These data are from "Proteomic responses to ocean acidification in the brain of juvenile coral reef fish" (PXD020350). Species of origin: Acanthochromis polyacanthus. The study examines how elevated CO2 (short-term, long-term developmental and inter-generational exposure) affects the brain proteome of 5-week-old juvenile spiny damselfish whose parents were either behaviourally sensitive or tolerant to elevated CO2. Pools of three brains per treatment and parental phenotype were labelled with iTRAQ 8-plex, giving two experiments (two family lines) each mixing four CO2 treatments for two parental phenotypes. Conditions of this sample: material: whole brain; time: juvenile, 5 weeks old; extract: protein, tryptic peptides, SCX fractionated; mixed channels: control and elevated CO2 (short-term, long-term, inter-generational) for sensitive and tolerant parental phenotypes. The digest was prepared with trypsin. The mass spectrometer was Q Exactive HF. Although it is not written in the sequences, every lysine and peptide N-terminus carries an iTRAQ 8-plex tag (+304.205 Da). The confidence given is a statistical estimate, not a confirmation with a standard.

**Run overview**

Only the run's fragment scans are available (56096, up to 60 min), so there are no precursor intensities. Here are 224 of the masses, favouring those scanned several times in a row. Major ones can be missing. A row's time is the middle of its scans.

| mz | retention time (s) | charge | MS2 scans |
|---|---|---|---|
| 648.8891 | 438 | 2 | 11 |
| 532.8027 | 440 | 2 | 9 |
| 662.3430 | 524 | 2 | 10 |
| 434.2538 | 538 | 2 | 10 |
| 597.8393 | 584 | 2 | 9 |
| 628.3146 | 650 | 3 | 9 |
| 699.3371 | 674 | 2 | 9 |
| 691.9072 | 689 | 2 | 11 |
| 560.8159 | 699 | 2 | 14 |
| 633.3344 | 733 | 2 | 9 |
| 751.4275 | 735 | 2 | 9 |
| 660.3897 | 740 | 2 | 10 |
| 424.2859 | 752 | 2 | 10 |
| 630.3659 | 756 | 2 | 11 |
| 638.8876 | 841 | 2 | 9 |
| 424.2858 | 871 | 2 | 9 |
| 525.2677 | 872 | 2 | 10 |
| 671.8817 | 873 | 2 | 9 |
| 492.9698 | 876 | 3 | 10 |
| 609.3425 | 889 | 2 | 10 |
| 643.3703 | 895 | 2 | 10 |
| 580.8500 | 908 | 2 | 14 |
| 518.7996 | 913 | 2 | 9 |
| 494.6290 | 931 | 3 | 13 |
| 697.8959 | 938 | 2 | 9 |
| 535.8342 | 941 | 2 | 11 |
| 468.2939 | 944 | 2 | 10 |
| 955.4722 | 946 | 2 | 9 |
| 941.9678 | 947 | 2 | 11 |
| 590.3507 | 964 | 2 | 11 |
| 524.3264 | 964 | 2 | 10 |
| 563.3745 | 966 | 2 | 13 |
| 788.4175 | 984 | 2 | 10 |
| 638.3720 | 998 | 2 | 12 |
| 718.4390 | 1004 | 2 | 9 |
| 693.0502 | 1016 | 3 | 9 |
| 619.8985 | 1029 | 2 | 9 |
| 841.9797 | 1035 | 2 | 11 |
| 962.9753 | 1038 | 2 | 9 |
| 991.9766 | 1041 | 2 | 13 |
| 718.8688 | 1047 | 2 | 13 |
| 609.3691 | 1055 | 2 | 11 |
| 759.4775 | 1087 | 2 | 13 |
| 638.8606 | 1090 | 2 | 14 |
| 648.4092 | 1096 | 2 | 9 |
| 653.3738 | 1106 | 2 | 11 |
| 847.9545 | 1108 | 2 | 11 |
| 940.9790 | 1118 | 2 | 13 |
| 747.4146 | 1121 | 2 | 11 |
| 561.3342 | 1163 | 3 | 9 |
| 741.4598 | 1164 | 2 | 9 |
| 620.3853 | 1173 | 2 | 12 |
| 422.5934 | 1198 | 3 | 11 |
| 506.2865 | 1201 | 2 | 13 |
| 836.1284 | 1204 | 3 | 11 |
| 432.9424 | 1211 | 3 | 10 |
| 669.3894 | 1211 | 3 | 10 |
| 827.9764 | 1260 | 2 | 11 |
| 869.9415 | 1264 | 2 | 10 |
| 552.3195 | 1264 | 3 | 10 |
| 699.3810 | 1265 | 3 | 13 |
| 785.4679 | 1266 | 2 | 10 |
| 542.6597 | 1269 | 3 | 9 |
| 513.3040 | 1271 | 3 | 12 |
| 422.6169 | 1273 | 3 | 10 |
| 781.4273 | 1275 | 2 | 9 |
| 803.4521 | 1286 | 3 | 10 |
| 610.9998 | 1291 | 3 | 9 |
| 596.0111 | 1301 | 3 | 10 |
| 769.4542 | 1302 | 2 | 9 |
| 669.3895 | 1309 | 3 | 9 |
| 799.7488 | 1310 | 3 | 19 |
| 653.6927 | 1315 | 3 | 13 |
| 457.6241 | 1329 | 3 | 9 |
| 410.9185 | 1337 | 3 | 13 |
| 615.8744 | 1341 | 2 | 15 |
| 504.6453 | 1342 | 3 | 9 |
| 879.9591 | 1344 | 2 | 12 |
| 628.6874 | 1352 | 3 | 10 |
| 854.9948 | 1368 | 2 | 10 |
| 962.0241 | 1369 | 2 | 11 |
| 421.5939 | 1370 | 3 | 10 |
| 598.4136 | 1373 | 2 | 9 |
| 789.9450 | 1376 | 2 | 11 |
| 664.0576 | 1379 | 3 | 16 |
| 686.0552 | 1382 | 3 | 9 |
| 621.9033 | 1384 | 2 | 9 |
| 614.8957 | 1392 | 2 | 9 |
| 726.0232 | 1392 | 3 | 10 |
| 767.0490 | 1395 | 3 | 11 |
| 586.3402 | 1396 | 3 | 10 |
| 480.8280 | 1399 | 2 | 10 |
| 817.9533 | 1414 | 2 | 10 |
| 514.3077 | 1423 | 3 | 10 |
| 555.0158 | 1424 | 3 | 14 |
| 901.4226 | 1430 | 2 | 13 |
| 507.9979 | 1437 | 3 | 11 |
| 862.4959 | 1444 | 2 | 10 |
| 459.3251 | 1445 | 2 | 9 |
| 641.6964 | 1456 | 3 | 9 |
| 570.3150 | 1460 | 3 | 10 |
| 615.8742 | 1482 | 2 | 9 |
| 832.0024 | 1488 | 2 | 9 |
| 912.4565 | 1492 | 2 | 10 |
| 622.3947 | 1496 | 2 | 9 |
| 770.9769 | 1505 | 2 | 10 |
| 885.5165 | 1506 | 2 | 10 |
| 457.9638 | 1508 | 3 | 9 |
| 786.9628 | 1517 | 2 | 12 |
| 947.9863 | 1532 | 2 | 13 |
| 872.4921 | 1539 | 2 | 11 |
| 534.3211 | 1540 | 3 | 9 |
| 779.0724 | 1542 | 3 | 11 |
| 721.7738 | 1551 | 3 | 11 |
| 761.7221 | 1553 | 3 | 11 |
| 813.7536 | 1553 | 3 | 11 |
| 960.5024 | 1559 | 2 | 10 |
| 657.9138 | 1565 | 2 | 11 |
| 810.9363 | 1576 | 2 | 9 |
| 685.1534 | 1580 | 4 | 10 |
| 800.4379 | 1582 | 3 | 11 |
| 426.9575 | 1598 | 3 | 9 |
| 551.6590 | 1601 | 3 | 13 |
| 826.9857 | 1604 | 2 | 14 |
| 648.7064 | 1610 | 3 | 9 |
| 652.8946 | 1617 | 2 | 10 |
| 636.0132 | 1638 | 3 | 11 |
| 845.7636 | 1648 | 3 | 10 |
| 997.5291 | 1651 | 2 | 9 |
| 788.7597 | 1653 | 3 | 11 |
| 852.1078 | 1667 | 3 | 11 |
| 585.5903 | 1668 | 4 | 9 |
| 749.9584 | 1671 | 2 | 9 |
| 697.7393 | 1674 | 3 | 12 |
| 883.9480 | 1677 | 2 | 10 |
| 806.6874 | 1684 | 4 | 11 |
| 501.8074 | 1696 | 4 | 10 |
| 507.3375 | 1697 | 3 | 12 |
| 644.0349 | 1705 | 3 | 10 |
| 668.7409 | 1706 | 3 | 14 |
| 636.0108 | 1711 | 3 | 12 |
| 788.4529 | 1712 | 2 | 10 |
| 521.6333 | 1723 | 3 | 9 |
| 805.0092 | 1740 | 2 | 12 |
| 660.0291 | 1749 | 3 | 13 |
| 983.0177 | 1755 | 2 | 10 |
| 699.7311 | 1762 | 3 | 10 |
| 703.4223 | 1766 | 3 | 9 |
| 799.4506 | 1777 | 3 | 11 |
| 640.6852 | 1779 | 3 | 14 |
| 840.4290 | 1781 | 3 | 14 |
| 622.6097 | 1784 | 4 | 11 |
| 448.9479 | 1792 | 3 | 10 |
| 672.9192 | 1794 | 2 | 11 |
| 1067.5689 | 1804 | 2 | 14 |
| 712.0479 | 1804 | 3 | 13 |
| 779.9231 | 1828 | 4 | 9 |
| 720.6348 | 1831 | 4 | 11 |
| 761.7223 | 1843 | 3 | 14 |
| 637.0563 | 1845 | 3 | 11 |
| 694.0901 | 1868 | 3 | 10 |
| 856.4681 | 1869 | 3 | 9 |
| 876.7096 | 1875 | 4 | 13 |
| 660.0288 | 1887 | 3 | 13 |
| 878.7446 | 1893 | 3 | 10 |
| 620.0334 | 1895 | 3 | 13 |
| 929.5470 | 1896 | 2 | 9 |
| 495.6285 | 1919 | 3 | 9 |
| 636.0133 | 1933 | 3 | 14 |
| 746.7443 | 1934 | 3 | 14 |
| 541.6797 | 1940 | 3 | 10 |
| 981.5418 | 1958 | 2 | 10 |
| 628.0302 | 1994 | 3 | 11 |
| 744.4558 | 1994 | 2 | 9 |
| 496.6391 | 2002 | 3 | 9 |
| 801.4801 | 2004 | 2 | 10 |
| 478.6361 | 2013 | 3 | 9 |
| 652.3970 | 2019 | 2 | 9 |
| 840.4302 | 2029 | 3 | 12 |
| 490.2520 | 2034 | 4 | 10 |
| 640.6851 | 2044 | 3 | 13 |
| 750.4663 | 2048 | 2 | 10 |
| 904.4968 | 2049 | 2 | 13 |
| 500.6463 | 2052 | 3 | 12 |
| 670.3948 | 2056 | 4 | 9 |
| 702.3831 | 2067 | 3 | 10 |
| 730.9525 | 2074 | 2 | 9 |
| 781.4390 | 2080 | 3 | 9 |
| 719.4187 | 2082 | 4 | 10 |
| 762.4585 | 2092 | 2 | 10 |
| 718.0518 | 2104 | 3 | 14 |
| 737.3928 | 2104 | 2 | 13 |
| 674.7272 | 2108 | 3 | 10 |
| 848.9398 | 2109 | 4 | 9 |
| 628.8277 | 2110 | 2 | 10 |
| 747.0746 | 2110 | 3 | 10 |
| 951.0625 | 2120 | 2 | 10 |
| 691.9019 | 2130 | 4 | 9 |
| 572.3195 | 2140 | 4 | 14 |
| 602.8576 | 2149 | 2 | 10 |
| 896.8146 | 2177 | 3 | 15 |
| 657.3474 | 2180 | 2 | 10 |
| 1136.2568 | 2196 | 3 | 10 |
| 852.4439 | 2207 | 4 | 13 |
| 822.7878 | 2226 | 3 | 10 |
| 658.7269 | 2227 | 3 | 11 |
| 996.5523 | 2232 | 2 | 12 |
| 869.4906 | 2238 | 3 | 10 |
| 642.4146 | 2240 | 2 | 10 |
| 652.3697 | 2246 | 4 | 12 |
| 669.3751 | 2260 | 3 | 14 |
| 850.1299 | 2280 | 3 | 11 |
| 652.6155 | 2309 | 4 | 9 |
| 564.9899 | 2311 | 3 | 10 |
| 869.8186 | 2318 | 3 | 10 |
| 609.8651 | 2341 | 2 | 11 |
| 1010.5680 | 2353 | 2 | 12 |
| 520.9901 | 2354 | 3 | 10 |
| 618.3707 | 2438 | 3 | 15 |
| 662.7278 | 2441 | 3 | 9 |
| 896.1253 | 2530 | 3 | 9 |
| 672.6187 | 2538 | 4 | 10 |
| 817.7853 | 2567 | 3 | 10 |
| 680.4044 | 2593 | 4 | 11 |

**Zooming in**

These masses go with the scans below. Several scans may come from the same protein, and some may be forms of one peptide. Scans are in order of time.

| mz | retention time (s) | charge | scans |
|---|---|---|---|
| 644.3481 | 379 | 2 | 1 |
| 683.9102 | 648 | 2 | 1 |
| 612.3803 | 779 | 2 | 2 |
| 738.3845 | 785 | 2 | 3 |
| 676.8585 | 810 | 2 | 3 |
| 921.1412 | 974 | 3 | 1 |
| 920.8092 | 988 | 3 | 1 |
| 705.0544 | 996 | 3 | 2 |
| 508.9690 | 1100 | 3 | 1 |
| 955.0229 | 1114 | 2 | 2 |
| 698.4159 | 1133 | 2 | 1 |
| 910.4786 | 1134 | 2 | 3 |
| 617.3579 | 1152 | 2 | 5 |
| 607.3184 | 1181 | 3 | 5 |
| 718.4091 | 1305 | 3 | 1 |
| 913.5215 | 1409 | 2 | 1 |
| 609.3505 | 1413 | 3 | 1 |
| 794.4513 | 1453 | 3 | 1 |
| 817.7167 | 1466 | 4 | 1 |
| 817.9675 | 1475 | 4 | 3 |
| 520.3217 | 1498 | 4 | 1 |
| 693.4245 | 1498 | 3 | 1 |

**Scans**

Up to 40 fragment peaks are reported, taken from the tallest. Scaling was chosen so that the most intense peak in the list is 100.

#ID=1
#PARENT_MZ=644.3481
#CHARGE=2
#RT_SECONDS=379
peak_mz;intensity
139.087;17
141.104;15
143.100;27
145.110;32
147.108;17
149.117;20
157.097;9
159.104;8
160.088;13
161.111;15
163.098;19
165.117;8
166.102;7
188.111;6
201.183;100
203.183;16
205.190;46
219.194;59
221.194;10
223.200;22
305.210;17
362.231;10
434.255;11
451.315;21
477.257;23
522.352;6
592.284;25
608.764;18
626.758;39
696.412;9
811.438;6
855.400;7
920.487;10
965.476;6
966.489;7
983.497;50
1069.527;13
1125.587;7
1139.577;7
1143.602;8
Ions assigned: 305.210 -> cleaved tag; 362.231 -> b1; 451.315 -> y1; 477.257 -> b2; 522.352 -> y2; 592.284 -> b3; 696.412 -> y4; 811.438 -> y5
Likeliest peptide: GDDSSAK
Estimated confidence: 0.90
Source protein: 2',3'-cyclic-nucleotide 3'-phosphodiesterase (A0A3Q1FJT3)

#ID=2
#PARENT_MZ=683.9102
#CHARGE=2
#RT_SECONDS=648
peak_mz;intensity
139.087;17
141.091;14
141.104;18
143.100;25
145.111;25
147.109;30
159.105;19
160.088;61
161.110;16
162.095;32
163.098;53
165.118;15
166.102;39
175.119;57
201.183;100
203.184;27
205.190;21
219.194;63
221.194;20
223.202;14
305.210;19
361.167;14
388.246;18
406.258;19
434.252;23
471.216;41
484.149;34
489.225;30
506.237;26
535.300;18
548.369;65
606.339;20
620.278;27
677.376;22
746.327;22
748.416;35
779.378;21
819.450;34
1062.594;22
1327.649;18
Ions assigned: 305.210 -> cleaved tag; 406.258 -> b1; 535.300 -> b2; 548.369 -> y2; 606.339 -> b3; 677.376 -> b4; 748.416 -> b5; 819.450 -> b6
Likeliest peptide: TEAAAAPK
Estimated confidence: 0.99
Source protein: 2',3'-cyclic-nucleotide 3'-phosphodiesterase (A0A3Q1FJT3)

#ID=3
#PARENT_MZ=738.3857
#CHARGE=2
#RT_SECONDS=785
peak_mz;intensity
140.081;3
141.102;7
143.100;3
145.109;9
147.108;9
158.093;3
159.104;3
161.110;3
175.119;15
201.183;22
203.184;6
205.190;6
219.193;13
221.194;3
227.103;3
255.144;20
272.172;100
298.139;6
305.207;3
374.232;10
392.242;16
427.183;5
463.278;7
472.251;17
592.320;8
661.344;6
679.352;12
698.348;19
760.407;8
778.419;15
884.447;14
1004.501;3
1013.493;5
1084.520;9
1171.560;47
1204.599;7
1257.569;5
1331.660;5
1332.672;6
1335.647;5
Ions assigned: 158.093 -> y1-NH3; 175.119 -> y1; 227.103 -> int(PE); 255.144 -> y2-NH3; 272.172 -> y2; 298.139 -> int(PEA); 392.242 -> b1; 427.183 -> int(PEAE); 463.278 -> b2; 472.251 -> y4; 592.320 -> b3; 661.344 -> b4-H2O; 679.352 -> b4; 698.348 -> y6; 760.407 -> b5-H2O; 778.419 -> b5; 884.447 -> y8; 1004.501 -> b7; 1013.493 -> y9; 1084.520 -> y10; 1204.599 -> b9
Likeliest peptide: SAESVPEAEPR
Estimated confidence: 0.99
Source protein: 2',3'-cyclic-nucleotide 3'-phosphodiesterase (A0A3Q1FJT3)

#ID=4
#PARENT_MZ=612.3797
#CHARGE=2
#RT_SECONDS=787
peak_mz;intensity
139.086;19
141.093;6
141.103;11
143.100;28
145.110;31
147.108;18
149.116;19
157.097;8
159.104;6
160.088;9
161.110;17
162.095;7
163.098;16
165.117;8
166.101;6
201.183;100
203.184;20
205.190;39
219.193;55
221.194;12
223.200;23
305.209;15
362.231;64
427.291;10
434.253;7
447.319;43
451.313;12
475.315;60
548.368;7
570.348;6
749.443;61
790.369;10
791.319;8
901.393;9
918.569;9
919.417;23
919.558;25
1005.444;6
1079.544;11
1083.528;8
Ions assigned: 362.231 -> b1; 447.319 -> a2; 451.313 -> y1; 475.315 -> b2; 749.443 -> y5
Likeliest peptide: GLPGSGK
Estimated confidence: 0.90
Source protein: 2',3'-cyclic-nucleotide 3'-phosphodiesterase (A0A3Q1FJT3)

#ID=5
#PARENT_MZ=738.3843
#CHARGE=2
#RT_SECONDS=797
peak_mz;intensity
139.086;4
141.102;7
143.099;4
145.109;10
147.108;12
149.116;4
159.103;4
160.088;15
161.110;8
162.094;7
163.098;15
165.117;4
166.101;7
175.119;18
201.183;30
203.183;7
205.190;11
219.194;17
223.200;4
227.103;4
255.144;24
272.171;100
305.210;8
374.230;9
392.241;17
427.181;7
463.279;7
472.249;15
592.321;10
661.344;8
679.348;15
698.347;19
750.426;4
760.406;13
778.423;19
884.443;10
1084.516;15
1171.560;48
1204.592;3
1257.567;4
The same precursor as scan 3 and at about the same time. Shared peaks include scan 3's b5, b9, y1, y2, y4, y6, y8 and y10.
Ions assigned: 175.119 -> y1; 227.103 -> int(PE); 255.144 -> y2-NH3; 272.171 -> y2; 305.210 -> cleaved tag; 392.241 -> b1; 427.181 -> int(PEAE); 463.279 -> b2; 472.249 -> y4; 592.321 -> b3; 661.344 -> b4-H2O; 679.348 -> b4; 698.347 -> y6; 750.426 -> a5; 760.406 -> b5-H2O; 778.423 -> b5; 884.443 -> y8; 1084.516 -> y10; 1204.592 -> b9
Likeliest peptide: SAESVPEAEPR
Estimated confidence: 0.99
Source protein: 2',3'-cyclic-nucleotide 3'-phosphodiesterase (A0A3Q1FJT3)

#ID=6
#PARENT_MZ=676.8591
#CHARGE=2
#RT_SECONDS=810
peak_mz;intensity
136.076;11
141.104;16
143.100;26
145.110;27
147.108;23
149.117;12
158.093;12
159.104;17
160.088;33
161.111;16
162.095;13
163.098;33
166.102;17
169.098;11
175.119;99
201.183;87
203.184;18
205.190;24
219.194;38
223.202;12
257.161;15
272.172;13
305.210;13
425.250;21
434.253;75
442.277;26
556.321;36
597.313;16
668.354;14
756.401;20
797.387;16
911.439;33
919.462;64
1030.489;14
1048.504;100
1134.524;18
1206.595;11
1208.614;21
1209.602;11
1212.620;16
Ions assigned: 136.076 -> imm Y; 158.093 -> y1-NH3; 169.098 -> int(PA); 175.119 -> y1; 257.161 -> y2-NH3; 305.210 -> cleaved tag; 425.250 -> y4-NH3; 434.253 -> b1; 442.277 -> y4; 556.321 -> y5; 597.313 -> b2; 668.354 -> b3; 756.401 -> y7; 797.387 -> b4; 911.439 -> b5; 919.462 -> y8
Likeliest peptide: EYAENPAVR
Estimated confidence: 0.99
Source protein: 2',3'-cyclic-nucleotide 3'-phosphodiesterase (A0A3Q1FJT3)

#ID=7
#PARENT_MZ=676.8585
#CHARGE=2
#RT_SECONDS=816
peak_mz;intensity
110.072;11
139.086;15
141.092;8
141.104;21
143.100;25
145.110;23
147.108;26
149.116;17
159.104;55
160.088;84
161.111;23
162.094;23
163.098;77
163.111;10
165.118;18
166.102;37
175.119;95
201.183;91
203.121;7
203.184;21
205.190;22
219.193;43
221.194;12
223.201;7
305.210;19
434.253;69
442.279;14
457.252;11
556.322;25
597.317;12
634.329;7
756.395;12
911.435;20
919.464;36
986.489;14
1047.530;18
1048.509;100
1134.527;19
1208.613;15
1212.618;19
The same precursor as scan 6 and at about the same time. Recurring here: that scan's b1, b2, b5, y1, y4, y5, y7 and y8.
Ions assigned: 175.119 -> y1; 305.210 -> cleaved tag; 434.253 -> b1; 442.279 -> y4; 556.322 -> y5; 597.317 -> b2; 756.395 -> y7; 911.435 -> b5; 919.464 -> y8
Likeliest peptide: EYAENPAVR
Estimated confidence: 0.99
Source protein: 2',3'-cyclic-nucleotide 3'-phosphodiesterase (A0A3Q1FJT3)

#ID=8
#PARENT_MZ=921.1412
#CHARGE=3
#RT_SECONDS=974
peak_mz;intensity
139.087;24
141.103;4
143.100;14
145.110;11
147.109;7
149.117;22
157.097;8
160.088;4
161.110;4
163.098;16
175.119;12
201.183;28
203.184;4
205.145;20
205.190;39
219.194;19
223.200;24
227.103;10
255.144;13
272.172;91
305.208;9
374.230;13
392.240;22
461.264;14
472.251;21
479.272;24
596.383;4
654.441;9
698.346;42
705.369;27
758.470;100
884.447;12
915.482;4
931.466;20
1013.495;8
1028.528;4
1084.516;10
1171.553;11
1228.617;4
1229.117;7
Ions assigned: 175.119 -> y1; 227.103 -> int(PE); 255.144 -> y2-NH3; 272.172 -> y2; 392.240 -> b1; 461.264 -> b2-H2O; 472.251 -> y4; 479.272 -> b2; 698.346 -> y6; 705.369 -> b4; 884.447 -> y8; 915.482 -> y14++; 931.466 -> b6; 1013.495 -> y9; 1028.528 -> b7; 1084.516 -> y10; 1171.553 -> y11
Likeliest peptide: SSPEPEPEKSAESVPEAEPR selected as M+1
Estimated confidence: 0.99
Source protein: 2',3'-cyclic-nucleotide 3'-phosphodiesterase (A0A3Q1FJT3)

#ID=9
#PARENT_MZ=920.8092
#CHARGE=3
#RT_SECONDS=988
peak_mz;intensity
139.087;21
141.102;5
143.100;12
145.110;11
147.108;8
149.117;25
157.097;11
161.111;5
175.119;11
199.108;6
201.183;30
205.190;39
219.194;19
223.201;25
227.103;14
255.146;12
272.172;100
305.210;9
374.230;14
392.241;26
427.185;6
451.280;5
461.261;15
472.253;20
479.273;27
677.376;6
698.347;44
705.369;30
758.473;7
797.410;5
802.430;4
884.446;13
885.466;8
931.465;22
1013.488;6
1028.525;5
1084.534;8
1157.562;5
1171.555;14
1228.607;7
Against scan 3, this peptide measures about 1284.65 Da heavier. Recurring here: that scan's b1, y1, y2, y4, y6, y8, y9 and y10.
Ions assigned: 175.119 -> y1; 199.108 -> int(PE-CO); 227.103 -> int(PE); 255.146 -> y2-NH3; 272.172 -> y2; 305.210 -> cleaved tag; 392.241 -> b1; 427.185 -> int(PEAE); 451.280 -> a2; 461.261 -> b2-H2O; 472.253 -> y4; 479.273 -> b2; 677.376 -> a4; 698.347 -> y6; 705.369 -> b4; 797.410 -> y7; 802.430 -> b5; 884.446 -> y8; 931.465 -> b6; 1013.488 -> y9; 1028.525 -> b7; 1084.534 -> y10; 1157.562 -> b8; 1171.555 -> y11
Likeliest peptide: SSPEPEPEKSAESVPEAEPR
Estimated confidence: 0.99
Source protein: 2',3'-cyclic-nucleotide 3'-phosphodiesterase (A0A3Q1FJT3)

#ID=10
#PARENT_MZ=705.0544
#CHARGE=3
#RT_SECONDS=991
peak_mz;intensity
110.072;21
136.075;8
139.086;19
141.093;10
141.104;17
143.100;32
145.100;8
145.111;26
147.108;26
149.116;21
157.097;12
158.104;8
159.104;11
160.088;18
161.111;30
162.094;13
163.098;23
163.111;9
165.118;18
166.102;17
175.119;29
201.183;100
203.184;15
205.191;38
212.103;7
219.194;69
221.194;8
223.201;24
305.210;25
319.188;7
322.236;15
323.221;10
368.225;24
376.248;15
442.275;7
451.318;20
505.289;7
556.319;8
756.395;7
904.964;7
Compared with scan 6, the neutral mass is about 760.44 Da heavier. Recurring here: scan 6's y1, y4, y5 and y7.
Ions assigned: 136.075 -> imm Y; 175.119 -> y1; 305.210 -> cleaved tag; 376.248 -> b1; 442.275 -> y4; 505.289 -> b2; 556.319 -> y5; 756.395 -> y7
Likeliest peptide: AEGAKEYAENPAVR
Estimated confidence: 0.90
Source protein: 2',3'-cyclic-nucleotide 3'-phosphodiesterase (A0A3Q1FJT3)

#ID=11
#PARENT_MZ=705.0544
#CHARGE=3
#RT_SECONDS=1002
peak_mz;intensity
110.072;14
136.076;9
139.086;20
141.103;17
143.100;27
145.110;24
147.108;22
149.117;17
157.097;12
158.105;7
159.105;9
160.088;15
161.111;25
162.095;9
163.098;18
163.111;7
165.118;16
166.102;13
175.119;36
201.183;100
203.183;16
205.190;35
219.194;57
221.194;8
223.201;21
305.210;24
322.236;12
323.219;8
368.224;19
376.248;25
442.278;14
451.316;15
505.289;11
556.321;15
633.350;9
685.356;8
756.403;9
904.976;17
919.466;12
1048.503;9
The same precursor as scan 10 and at about the same time. Shared peaks include that scan's b1, b2, y1, y4, y5 and y7.
Ions assigned: 136.076 -> imm Y; 175.119 -> y1; 305.210 -> cleaved tag; 376.248 -> b1; 442.278 -> y4; 505.289 -> b2; 556.321 -> y5; 633.350 -> b4; 685.356 -> y6; 756.403 -> y7; 919.466 -> y8; 1048.503 -> y9
Likeliest peptide: AEGAKEYAENPAVR
Estimated confidence: 0.99
Source protein: 2',3'-cyclic-nucleotide 3'-phosphodiesterase (A0A3Q1FJT3)

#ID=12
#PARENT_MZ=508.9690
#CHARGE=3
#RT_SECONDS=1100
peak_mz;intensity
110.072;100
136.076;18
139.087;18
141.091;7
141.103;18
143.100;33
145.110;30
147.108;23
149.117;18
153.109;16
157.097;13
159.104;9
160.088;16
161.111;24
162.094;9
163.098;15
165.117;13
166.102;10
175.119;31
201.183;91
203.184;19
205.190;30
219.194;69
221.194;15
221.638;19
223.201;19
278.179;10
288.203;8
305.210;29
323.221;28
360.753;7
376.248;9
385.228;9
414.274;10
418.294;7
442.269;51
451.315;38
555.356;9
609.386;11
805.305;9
Ions assigned: 110.072 -> imm H; 221.638 -> b1++; 278.179 -> b2++; 305.210 -> cleaved tag; 385.228 -> b4++; 414.274 -> a1; 442.269 -> b1; 451.315 -> y1; 555.356 -> b2; 609.386 -> y3
Likeliest peptide: HLVDFTGK
Estimated confidence: 0.99
Source protein: 2',3'-cyclic-nucleotide 3'-phosphodiesterase (A0A3Q1FJT3)

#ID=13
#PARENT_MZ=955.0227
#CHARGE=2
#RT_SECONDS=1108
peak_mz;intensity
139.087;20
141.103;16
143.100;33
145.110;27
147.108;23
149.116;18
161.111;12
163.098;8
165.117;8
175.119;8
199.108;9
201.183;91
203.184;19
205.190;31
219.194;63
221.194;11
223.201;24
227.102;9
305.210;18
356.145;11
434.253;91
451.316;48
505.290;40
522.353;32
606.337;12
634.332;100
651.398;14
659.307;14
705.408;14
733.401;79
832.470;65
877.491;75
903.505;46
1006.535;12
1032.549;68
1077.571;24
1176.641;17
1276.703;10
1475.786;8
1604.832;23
Ions assigned: 199.108 -> int(EP-CO); 227.102 -> int(EP); 305.210 -> cleaved tag; 356.145 -> int(EPE); 434.253 -> b1; 451.316 -> y1; 505.290 -> b2; 522.353 -> y2; 606.337 -> a3; 634.332 -> b3; 651.398 -> y3; 705.408 -> a4; 733.401 -> b4; 832.470 -> b5; 877.491 -> y5; 903.505 -> b6; 1006.535 -> y6; 1032.549 -> b7; 1077.571 -> y7; 1176.641 -> y8; 1475.786 -> y11
Likeliest peptide: EAEVVAEPEEAK
Estimated confidence: 0.99
Source protein: 2',3'-cyclic-nucleotide 3'-phosphodiesterase (A0A3Q1FJT3)

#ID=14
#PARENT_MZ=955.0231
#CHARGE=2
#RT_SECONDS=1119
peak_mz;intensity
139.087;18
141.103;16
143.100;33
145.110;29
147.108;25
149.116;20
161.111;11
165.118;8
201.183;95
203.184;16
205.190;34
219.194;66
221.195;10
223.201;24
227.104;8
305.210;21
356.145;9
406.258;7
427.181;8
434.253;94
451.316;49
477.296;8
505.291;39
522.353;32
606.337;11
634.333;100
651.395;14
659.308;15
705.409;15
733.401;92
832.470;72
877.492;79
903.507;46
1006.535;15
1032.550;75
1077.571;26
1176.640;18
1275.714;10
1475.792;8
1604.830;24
Same precursor as scan 13 and at about the same time. Recurring here: scan 13's y1, y2, y3, y5, y6, y7, y8 and y11.
Ions assigned: 227.104 -> int(EP); 305.210 -> cleaved tag; 356.145 -> int(EPE); 406.258 -> a1; 427.181 -> int(AEPE); 434.253 -> b1; 451.316 -> y1; 477.296 -> a2; 505.291 -> b2; 522.353 -> y2; 606.337 -> a3; 634.333 -> b3; 651.395 -> y3; 705.409 -> a4; 733.401 -> b4; 832.470 -> b5; 877.492 -> y5; 903.507 -> b6; 1006.535 -> y6; 1032.550 -> b7; 1077.571 -> y7; 1176.640 -> y8; 1275.714 -> y9; 1475.792 -> y11
Likeliest peptide: EAEVVAEPEEAK
Estimated confidence: 0.99
Source protein: 2',3'-cyclic-nucleotide 3'-phosphodiesterase (A0A3Q1FJT3)

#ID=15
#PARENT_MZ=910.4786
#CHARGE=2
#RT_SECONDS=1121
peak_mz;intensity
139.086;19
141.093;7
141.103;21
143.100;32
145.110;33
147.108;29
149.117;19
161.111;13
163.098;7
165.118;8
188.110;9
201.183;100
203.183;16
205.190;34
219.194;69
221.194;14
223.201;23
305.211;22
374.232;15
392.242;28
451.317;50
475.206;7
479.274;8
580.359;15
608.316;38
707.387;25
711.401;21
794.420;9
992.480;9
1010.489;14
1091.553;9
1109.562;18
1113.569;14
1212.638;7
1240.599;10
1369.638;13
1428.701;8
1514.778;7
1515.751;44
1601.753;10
Ions assigned: 305.211 -> cleaved tag; 392.242 -> b1; 451.317 -> y1; 479.274 -> b2; 580.359 -> y2; 608.316 -> b3; 707.387 -> b4; 711.401 -> y3; 794.420 -> b5; 992.480 -> b7-H2O; 1010.489 -> b7; 1091.553 -> b8-H2O; 1109.562 -> b8; 1113.569 -> y7; 1212.638 -> y8; 1240.599 -> b9; 1369.638 -> b10; 1428.701 -> y10
Likeliest peptide: SSEVSDTVMEK
Estimated confidence: 0.99
Source protein: 2',3'-cyclic-nucleotide 3'-phosphodiesterase (A0A3Q1FJT3)

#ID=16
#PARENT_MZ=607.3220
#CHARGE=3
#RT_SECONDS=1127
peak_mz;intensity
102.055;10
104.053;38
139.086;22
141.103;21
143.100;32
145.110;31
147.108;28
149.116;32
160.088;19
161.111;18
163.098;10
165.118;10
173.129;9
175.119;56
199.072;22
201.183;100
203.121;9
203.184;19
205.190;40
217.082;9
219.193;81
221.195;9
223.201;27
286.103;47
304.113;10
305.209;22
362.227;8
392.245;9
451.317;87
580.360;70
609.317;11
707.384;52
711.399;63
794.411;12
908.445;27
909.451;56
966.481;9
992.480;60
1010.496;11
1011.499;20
The same neutral mass as scan 15, in a different charge state and at about the same time. The peaks in common include that scan's b1, b4, b5, b7, y1, y2 and y3.
Ions assigned: 102.055 -> imm E; 104.053 -> imm M; 286.103 -> int(SDT-H2O); 304.113 -> int(SDT); 392.245 -> b1; 451.317 -> y1; 580.360 -> y2; 707.384 -> b4; 711.399 -> y3; 794.411 -> b5; 909.451 -> b6; 992.480 -> b7-H2O; 1010.496 -> b7
Likeliest peptide: SSEVSDTVMEK
Estimated confidence: 0.99
Source protein: 2',3'-cyclic-nucleotide 3'-phosphodiesterase (A0A3Q1FJT3)

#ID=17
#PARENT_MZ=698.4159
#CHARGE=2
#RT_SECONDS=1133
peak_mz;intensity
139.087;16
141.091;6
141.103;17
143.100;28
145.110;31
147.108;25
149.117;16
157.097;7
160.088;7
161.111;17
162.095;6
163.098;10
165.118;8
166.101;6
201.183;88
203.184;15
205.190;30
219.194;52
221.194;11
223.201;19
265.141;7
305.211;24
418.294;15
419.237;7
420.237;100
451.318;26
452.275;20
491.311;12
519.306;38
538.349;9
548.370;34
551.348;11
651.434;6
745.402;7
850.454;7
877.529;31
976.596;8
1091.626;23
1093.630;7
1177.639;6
Ions assigned: 305.211 -> cleaved tag; 420.237 -> b1; 451.318 -> y1; 491.311 -> a2; 519.306 -> b2; 538.349 -> y2; 651.434 -> y3; 745.402 -> b4; 877.529 -> y5; 976.596 -> y6
Likeliest peptide: DVPELSK
Estimated confidence: 0.99
Source protein: 2',3'-cyclic-nucleotide 3'-phosphodiesterase (A0A3Q1FJT3)

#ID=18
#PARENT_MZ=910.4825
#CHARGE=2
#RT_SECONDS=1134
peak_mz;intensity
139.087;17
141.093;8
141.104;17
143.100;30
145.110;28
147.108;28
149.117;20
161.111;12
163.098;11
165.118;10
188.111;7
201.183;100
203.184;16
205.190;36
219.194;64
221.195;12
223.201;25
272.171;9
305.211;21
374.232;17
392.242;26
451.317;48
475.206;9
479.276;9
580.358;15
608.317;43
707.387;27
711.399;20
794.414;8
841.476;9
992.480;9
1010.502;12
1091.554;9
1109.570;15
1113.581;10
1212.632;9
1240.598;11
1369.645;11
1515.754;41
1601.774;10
Same neutral mass as scan 16, at another charge and at about the same time. Recurring here: that scan's b1, b4, b5, b7, y1, y2 and y3.
Ions assigned: 305.211 -> cleaved tag; 392.242 -> b1; 451.317 -> y1; 479.276 -> b2; 580.358 -> y2; 608.317 -> b3; 707.387 -> b4; 711.399 -> y3; 794.414 -> b5; 992.480 -> b7-H2O; 1010.502 -> b7; 1091.554 -> b8-H2O; 1109.570 -> b8; 1113.581 -> y7; 1212.632 -> y8; 1240.598 -> b9; 1369.645 -> b10
Likeliest peptide: SSEVSDTVMEK
Estimated confidence: 0.99
Source protein: 2',3'-cyclic-nucleotide 3'-phosphodiesterase (A0A3Q1FJT3)

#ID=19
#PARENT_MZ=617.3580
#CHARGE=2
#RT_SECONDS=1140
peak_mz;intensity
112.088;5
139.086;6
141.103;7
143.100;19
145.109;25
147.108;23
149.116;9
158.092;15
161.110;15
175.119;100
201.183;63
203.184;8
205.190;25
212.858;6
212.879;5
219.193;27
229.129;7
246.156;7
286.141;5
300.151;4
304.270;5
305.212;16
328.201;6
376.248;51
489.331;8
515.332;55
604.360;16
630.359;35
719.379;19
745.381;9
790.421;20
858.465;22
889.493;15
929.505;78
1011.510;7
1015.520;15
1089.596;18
Ions assigned: 112.088 -> imm R-NH3; 158.092 -> y1-NH3; 175.119 -> y1; 229.129 -> y2-NH3; 246.156 -> y2; 286.141 -> int(DAV); 305.212 -> cleaved tag; 328.201 -> y3-NH3; 376.248 -> b1; 489.331 -> b2; 515.332 -> y5; 604.360 -> b3; 630.359 -> y6; 719.379 -> b4; 745.381 -> y7; 790.421 -> b5; 858.465 -> y8; 889.493 -> b6
Likeliest peptide: ALDDAVVAR
Estimated confidence: 0.99
Source protein: 2',3'-cyclic-nucleotide 3'-phosphodiesterase (A0A3Q1FJT3)

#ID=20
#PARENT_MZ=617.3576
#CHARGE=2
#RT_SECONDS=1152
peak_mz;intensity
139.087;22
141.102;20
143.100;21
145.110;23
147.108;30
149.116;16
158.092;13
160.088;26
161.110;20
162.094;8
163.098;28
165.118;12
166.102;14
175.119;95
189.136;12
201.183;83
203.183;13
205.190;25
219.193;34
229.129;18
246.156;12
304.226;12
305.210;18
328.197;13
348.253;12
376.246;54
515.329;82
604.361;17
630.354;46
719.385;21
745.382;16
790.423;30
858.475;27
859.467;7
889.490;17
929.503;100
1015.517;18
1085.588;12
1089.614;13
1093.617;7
Same precursor as scan 19 and at about the same time. Recurring here: scan 19's b5, b6, y1, y2, y5, y6, y7 and y8.
Ions assigned: 158.092 -> y1-NH3; 175.119 -> y1; 229.129 -> y2-NH3; 246.156 -> y2; 305.210 -> cleaved tag; 328.197 -> y3-NH3; 348.253 -> a1; 376.246 -> b1; 515.329 -> y5; 604.361 -> b3; 630.354 -> y6; 719.385 -> b4; 745.382 -> y7; 790.423 -> b5; 858.475 -> y8; 889.490 -> b6
Likeliest peptide: ALDDAVVAR
Estimated confidence: 0.99
Source protein: 2',3'-cyclic-nucleotide 3'-phosphodiesterase (A0A3Q1FJT3)

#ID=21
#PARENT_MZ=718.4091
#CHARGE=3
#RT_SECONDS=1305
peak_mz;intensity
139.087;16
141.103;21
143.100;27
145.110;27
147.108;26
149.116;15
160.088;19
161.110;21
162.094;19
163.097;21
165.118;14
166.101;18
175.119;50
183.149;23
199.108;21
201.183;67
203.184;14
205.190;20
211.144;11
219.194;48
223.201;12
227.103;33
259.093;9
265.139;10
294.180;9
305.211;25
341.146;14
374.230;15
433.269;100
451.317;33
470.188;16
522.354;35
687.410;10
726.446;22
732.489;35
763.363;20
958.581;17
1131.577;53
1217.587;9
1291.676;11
Ions assigned: 294.180 -> int(PPV); 305.211 -> cleaved tag; 341.146 -> int(PEN); 433.269 -> b1; 451.317 -> y1; 470.188 -> int(PENE); 522.354 -> y2; 726.446 -> b4; 732.489 -> y4; 958.581 -> y6
Likeliest peptide: QPPVPENEPEPLAK
Estimated confidence: 0.90
Source protein: 2',3'-cyclic-nucleotide 3'-phosphodiesterase (A0A3Q1FJT3)

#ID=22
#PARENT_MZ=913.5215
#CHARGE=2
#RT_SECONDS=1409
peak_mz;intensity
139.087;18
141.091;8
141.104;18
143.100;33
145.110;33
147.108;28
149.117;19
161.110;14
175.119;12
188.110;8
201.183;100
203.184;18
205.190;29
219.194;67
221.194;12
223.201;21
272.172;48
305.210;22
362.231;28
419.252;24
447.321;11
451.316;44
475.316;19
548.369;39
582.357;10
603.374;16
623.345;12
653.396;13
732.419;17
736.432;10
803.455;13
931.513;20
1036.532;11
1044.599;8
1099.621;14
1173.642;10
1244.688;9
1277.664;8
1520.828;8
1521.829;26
Ions assigned: 305.210 -> cleaved tag; 362.231 -> b1; 447.321 -> a2; 451.316 -> y1; 475.316 -> b2; 582.357 -> y2; 603.374 -> b3; 653.396 -> y3; 732.419 -> b4; 803.455 -> b5; 931.513 -> b6; 1044.599 -> b7; 1173.642 -> b8; 1244.688 -> b9
Likeliest peptide: GLQEAQLEAMK
Estimated confidence: 0.99
Source protein: 2',3'-cyclic-nucleotide 3'-phosphodiesterase (A0A3Q1FJT3)

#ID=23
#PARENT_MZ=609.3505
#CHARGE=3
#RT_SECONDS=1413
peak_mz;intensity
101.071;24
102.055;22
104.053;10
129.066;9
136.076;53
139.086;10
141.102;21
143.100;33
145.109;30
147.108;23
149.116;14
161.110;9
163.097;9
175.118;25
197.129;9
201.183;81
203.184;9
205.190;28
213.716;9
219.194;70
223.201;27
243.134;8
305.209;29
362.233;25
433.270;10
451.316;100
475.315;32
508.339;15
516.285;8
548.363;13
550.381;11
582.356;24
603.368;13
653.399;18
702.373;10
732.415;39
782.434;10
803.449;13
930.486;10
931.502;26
Same neutral mass as scan 22, in a different charge state and at about the same time. Recurring here: that scan's b2, b3, b4, b5, b6, y1, y2 and y3.
Ions assigned: 101.071 -> imm Q; 102.055 -> imm E; 104.053 -> imm M; 305.209 -> cleaved tag; 362.233 -> b1; 451.316 -> y1; 475.315 -> b2; 582.356 -> y2; 603.368 -> b3; 653.399 -> y3; 732.415 -> b4; 782.434 -> y4; 803.449 -> b5; 931.502 -> b6
Likeliest peptide: GLQEAQLEAMK
Estimated confidence: 0.99
Source protein: 2',3'-cyclic-nucleotide 3'-phosphodiesterase (A0A3Q1FJT3)

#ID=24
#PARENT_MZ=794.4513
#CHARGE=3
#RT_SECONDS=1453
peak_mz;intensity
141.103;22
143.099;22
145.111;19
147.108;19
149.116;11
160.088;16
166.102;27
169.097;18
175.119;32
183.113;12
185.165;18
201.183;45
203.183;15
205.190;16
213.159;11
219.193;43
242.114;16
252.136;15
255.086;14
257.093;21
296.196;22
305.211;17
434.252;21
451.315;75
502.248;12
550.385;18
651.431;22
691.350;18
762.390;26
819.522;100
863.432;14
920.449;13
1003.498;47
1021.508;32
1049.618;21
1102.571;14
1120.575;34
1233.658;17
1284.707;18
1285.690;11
Ions assigned: 141.103 -> int(PA-CO); 169.097 -> int(PA); 185.165 -> int(VL-CO); 213.159 -> int(VL); 305.211 -> cleaved tag; 434.252 -> b1; 451.315 -> y1; 550.385 -> y2; 651.431 -> y3; 691.350 -> b4; 762.390 -> b5; 819.522 -> y5; 863.432 -> b6; 920.449 -> b7; 1003.498 -> b8-H2O; 1021.508 -> b8; 1049.618 -> y7; 1102.571 -> b9-H2O; 1120.575 -> b9; 1233.658 -> b10
Likeliest peptide: EAGEATGTVLVTEPATVK
Estimated confidence: 0.99
Source protein: 2',3'-cyclic-nucleotide 3'-phosphodiesterase (A0A3Q1FJT3)

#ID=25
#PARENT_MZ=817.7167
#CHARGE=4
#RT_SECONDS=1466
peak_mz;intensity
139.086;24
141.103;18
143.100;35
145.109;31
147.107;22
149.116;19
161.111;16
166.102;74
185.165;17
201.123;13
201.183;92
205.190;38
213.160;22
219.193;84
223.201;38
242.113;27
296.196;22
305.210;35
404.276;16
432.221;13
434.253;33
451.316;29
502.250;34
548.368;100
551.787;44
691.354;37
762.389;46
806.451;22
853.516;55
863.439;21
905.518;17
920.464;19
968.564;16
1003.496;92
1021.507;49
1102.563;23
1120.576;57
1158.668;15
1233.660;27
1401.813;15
Compared with scan 24, the neutral mass is about 886.51 Da heavier. Recurring here: that scan's b4, b5, b6, b7, b8, b9, b10 and y1.
Ions assigned: 185.165 -> int(VL-CO); 201.123 -> int(TV); 213.160 -> int(VL); 305.210 -> cleaved tag; 434.253 -> b1; 451.316 -> y1; 548.368 -> y2; 691.354 -> b4; 762.389 -> b5; 806.451 -> y4; 853.516 -> y10++; 863.439 -> b6; 905.518 -> y5; 920.464 -> b7; 968.564 -> y12++; 1003.496 -> b8-H2O; 1021.507 -> b8; 1102.563 -> b9-H2O; 1120.576 -> b9; 1233.660 -> b10
Likeliest peptide: EAGEATGTVLVTEPATVKVEEPK
Estimated confidence: 0.99
Source protein: 2',3'-cyclic-nucleotide 3'-phosphodiesterase (A0A3Q1FJT3)

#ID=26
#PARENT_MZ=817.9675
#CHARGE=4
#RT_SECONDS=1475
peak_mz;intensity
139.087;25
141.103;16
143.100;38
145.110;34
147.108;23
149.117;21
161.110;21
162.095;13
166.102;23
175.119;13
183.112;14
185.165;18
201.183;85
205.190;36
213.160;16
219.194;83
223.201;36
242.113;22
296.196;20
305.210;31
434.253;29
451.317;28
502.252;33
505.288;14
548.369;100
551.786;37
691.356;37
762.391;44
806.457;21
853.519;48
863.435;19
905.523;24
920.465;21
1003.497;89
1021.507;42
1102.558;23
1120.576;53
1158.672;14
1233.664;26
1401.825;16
Ions assigned: 185.165 -> int(VL-CO); 213.160 -> int(VL); 305.210 -> cleaved tag; 434.253 -> b1; 451.317 -> y1; 505.288 -> b2; 548.369 -> y2; 691.356 -> b4; 762.391 -> b5; 806.457 -> y4; 853.519 -> y10++; 863.435 -> b6; 905.523 -> y5; 920.465 -> b7; 1003.497 -> b8-H2O; 1021.507 -> b8; 1102.558 -> b9-H2O; 1120.576 -> b9; 1233.664 -> b10
Likeliest peptide: EAGEATGTVLVTEPATVKVEEPK selected as M+1
Estimated confidence: 0.99
Source protein: 2',3'-cyclic-nucleotide 3'-phosphodiesterase (A0A3Q1FJT3)

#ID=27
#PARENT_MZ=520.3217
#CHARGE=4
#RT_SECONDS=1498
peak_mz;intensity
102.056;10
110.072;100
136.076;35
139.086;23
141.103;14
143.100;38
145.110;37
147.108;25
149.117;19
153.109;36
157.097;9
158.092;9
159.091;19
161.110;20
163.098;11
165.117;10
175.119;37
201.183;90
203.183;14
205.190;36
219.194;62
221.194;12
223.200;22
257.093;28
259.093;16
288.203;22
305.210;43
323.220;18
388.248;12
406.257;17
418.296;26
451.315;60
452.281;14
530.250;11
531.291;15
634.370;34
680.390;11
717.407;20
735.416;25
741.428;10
Ions assigned: 102.056 -> imm E; 305.210 -> cleaved tag; 406.257 -> b1; 451.315 -> y1; 634.370 -> b3; 717.407 -> b4-H2O; 735.416 -> b4
Likeliest peptide: TLDTLEAFKK
Estimated confidence: 0.90
Source protein: 2',3'-cyclic-nucleotide 3'-phosphodiesterase (A0A3Q1FJT3)

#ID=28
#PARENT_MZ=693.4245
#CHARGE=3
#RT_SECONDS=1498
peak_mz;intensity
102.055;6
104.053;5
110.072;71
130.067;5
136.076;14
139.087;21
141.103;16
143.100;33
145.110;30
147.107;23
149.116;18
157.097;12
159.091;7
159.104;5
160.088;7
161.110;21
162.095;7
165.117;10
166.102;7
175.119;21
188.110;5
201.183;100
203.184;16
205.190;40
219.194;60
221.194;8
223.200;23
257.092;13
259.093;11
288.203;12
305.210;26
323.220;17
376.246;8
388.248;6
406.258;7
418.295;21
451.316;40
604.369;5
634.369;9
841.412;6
The same neutral mass as scan 27, at another charge and at about the same time. The peaks in common include that scan's b1, b3 and y1.
Ions assigned: 102.055 -> imm E; 305.210 -> cleaved tag; 406.258 -> b1; 451.316 -> y1; 634.369 -> b3
Likeliest peptide: TLDTLEAFKK
Estimated confidence: 0.90
Source protein: 2',3'-cyclic-nucleotide 3'-phosphodiesterase (A0A3Q1FJT3)

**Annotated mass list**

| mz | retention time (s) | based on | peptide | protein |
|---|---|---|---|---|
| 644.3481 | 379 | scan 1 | GDDSSAK | 2',3'-cyclic-nucleotide 3'-phosphodiesterase (A0A3Q1FJT3) |
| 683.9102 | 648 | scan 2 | TEAAAAPK | 2',3'-cyclic-nucleotide 3'-phosphodiesterase (A0A3Q1FJT3) |
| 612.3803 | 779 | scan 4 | GLPGSGK | 2',3'-cyclic-nucleotide 3'-phosphodiesterase (A0A3Q1FJT3) |
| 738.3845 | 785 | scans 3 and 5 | SAESVPEAEPR | 2',3'-cyclic-nucleotide 3'-phosphodiesterase (A0A3Q1FJT3) |
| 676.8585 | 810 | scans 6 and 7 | EYAENPAVR | 2',3'-cyclic-nucleotide 3'-phosphodiesterase (A0A3Q1FJT3) |
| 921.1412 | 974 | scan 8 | SSPEPEPEKSAESVPEAEPR selected as M+1 | 2',3'-cyclic-nucleotide 3'-phosphodiesterase (A0A3Q1FJT3) |
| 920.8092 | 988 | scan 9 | SSPEPEPEKSAESVPEAEPR | 2',3'-cyclic-nucleotide 3'-phosphodiesterase (A0A3Q1FJT3) |
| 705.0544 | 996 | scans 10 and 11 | AEGAKEYAENPAVR | 2',3'-cyclic-nucleotide 3'-phosphodiesterase (A0A3Q1FJT3) |
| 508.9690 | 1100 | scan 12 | HLVDFTGK | 2',3'-cyclic-nucleotide 3'-phosphodiesterase (A0A3Q1FJT3) |
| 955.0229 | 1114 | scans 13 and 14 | EAEVVAEPEEAK | 2',3'-cyclic-nucleotide 3'-phosphodiesterase (A0A3Q1FJT3) |
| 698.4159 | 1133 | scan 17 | DVPELSK | 2',3'-cyclic-nucleotide 3'-phosphodiesterase (A0A3Q1FJT3) |
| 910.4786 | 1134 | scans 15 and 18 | SSEVSDTVMEK | 2',3'-cyclic-nucleotide 3'-phosphodiesterase (A0A3Q1FJT3) |
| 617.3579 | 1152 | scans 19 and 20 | ALDDAVVAR | 2',3'-cyclic-nucleotide 3'-phosphodiesterase (A0A3Q1FJT3) |
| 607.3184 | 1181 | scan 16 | SSEVSDTVMEK | 2',3'-cyclic-nucleotide 3'-phosphodiesterase (A0A3Q1FJT3) |
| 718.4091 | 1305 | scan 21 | QPPVPENEPEPLAK | 2',3'-cyclic-nucleotide 3'-phosphodiesterase (A0A3Q1FJT3) |
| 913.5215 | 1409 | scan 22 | GLQEAQLEAMK | 2',3'-cyclic-nucleotide 3'-phosphodiesterase (A0A3Q1FJT3) |
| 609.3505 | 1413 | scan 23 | GLQEAQLEAMK | 2',3'-cyclic-nucleotide 3'-phosphodiesterase (A0A3Q1FJT3) |
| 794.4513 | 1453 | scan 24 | EAGEATGTVLVTEPATVK | 2',3'-cyclic-nucleotide 3'-phosphodiesterase (A0A3Q1FJT3) |
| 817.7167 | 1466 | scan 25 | EAGEATGTVLVTEPATVKVEEPK | 2',3'-cyclic-nucleotide 3'-phosphodiesterase (A0A3Q1FJT3) |
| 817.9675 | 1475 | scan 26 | EAGEATGTVLVTEPATVKVEEPK selected as M+1 | 2',3'-cyclic-nucleotide 3'-phosphodiesterase (A0A3Q1FJT3) |
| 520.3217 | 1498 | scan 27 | TLDTLEAFKK | 2',3'-cyclic-nucleotide 3'-phosphodiesterase (A0A3Q1FJT3) |
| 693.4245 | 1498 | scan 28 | TLDTLEAFKK | 2',3'-cyclic-nucleotide 3'-phosphodiesterase (A0A3Q1FJT3) |

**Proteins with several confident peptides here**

- Scans 1, 2, 3, 4, 5, 6, 7, 8, 9, 10, 11, 12, 13, 14, 15, 16, 17, 18, 19, 20, 21, 22, 23, 24, 25, 26, 27 and 28: 17 peptides of 2',3'-cyclic-nucleotide 3'-phosphodiesterase (A0A3Q1FJT3). These scans cover residues 6-16, 64-70, 91-124, 160-179, 186-208, 262-268, 305-313, 363-369, 374-384, 418-435 and 464-477 of its 622 residues.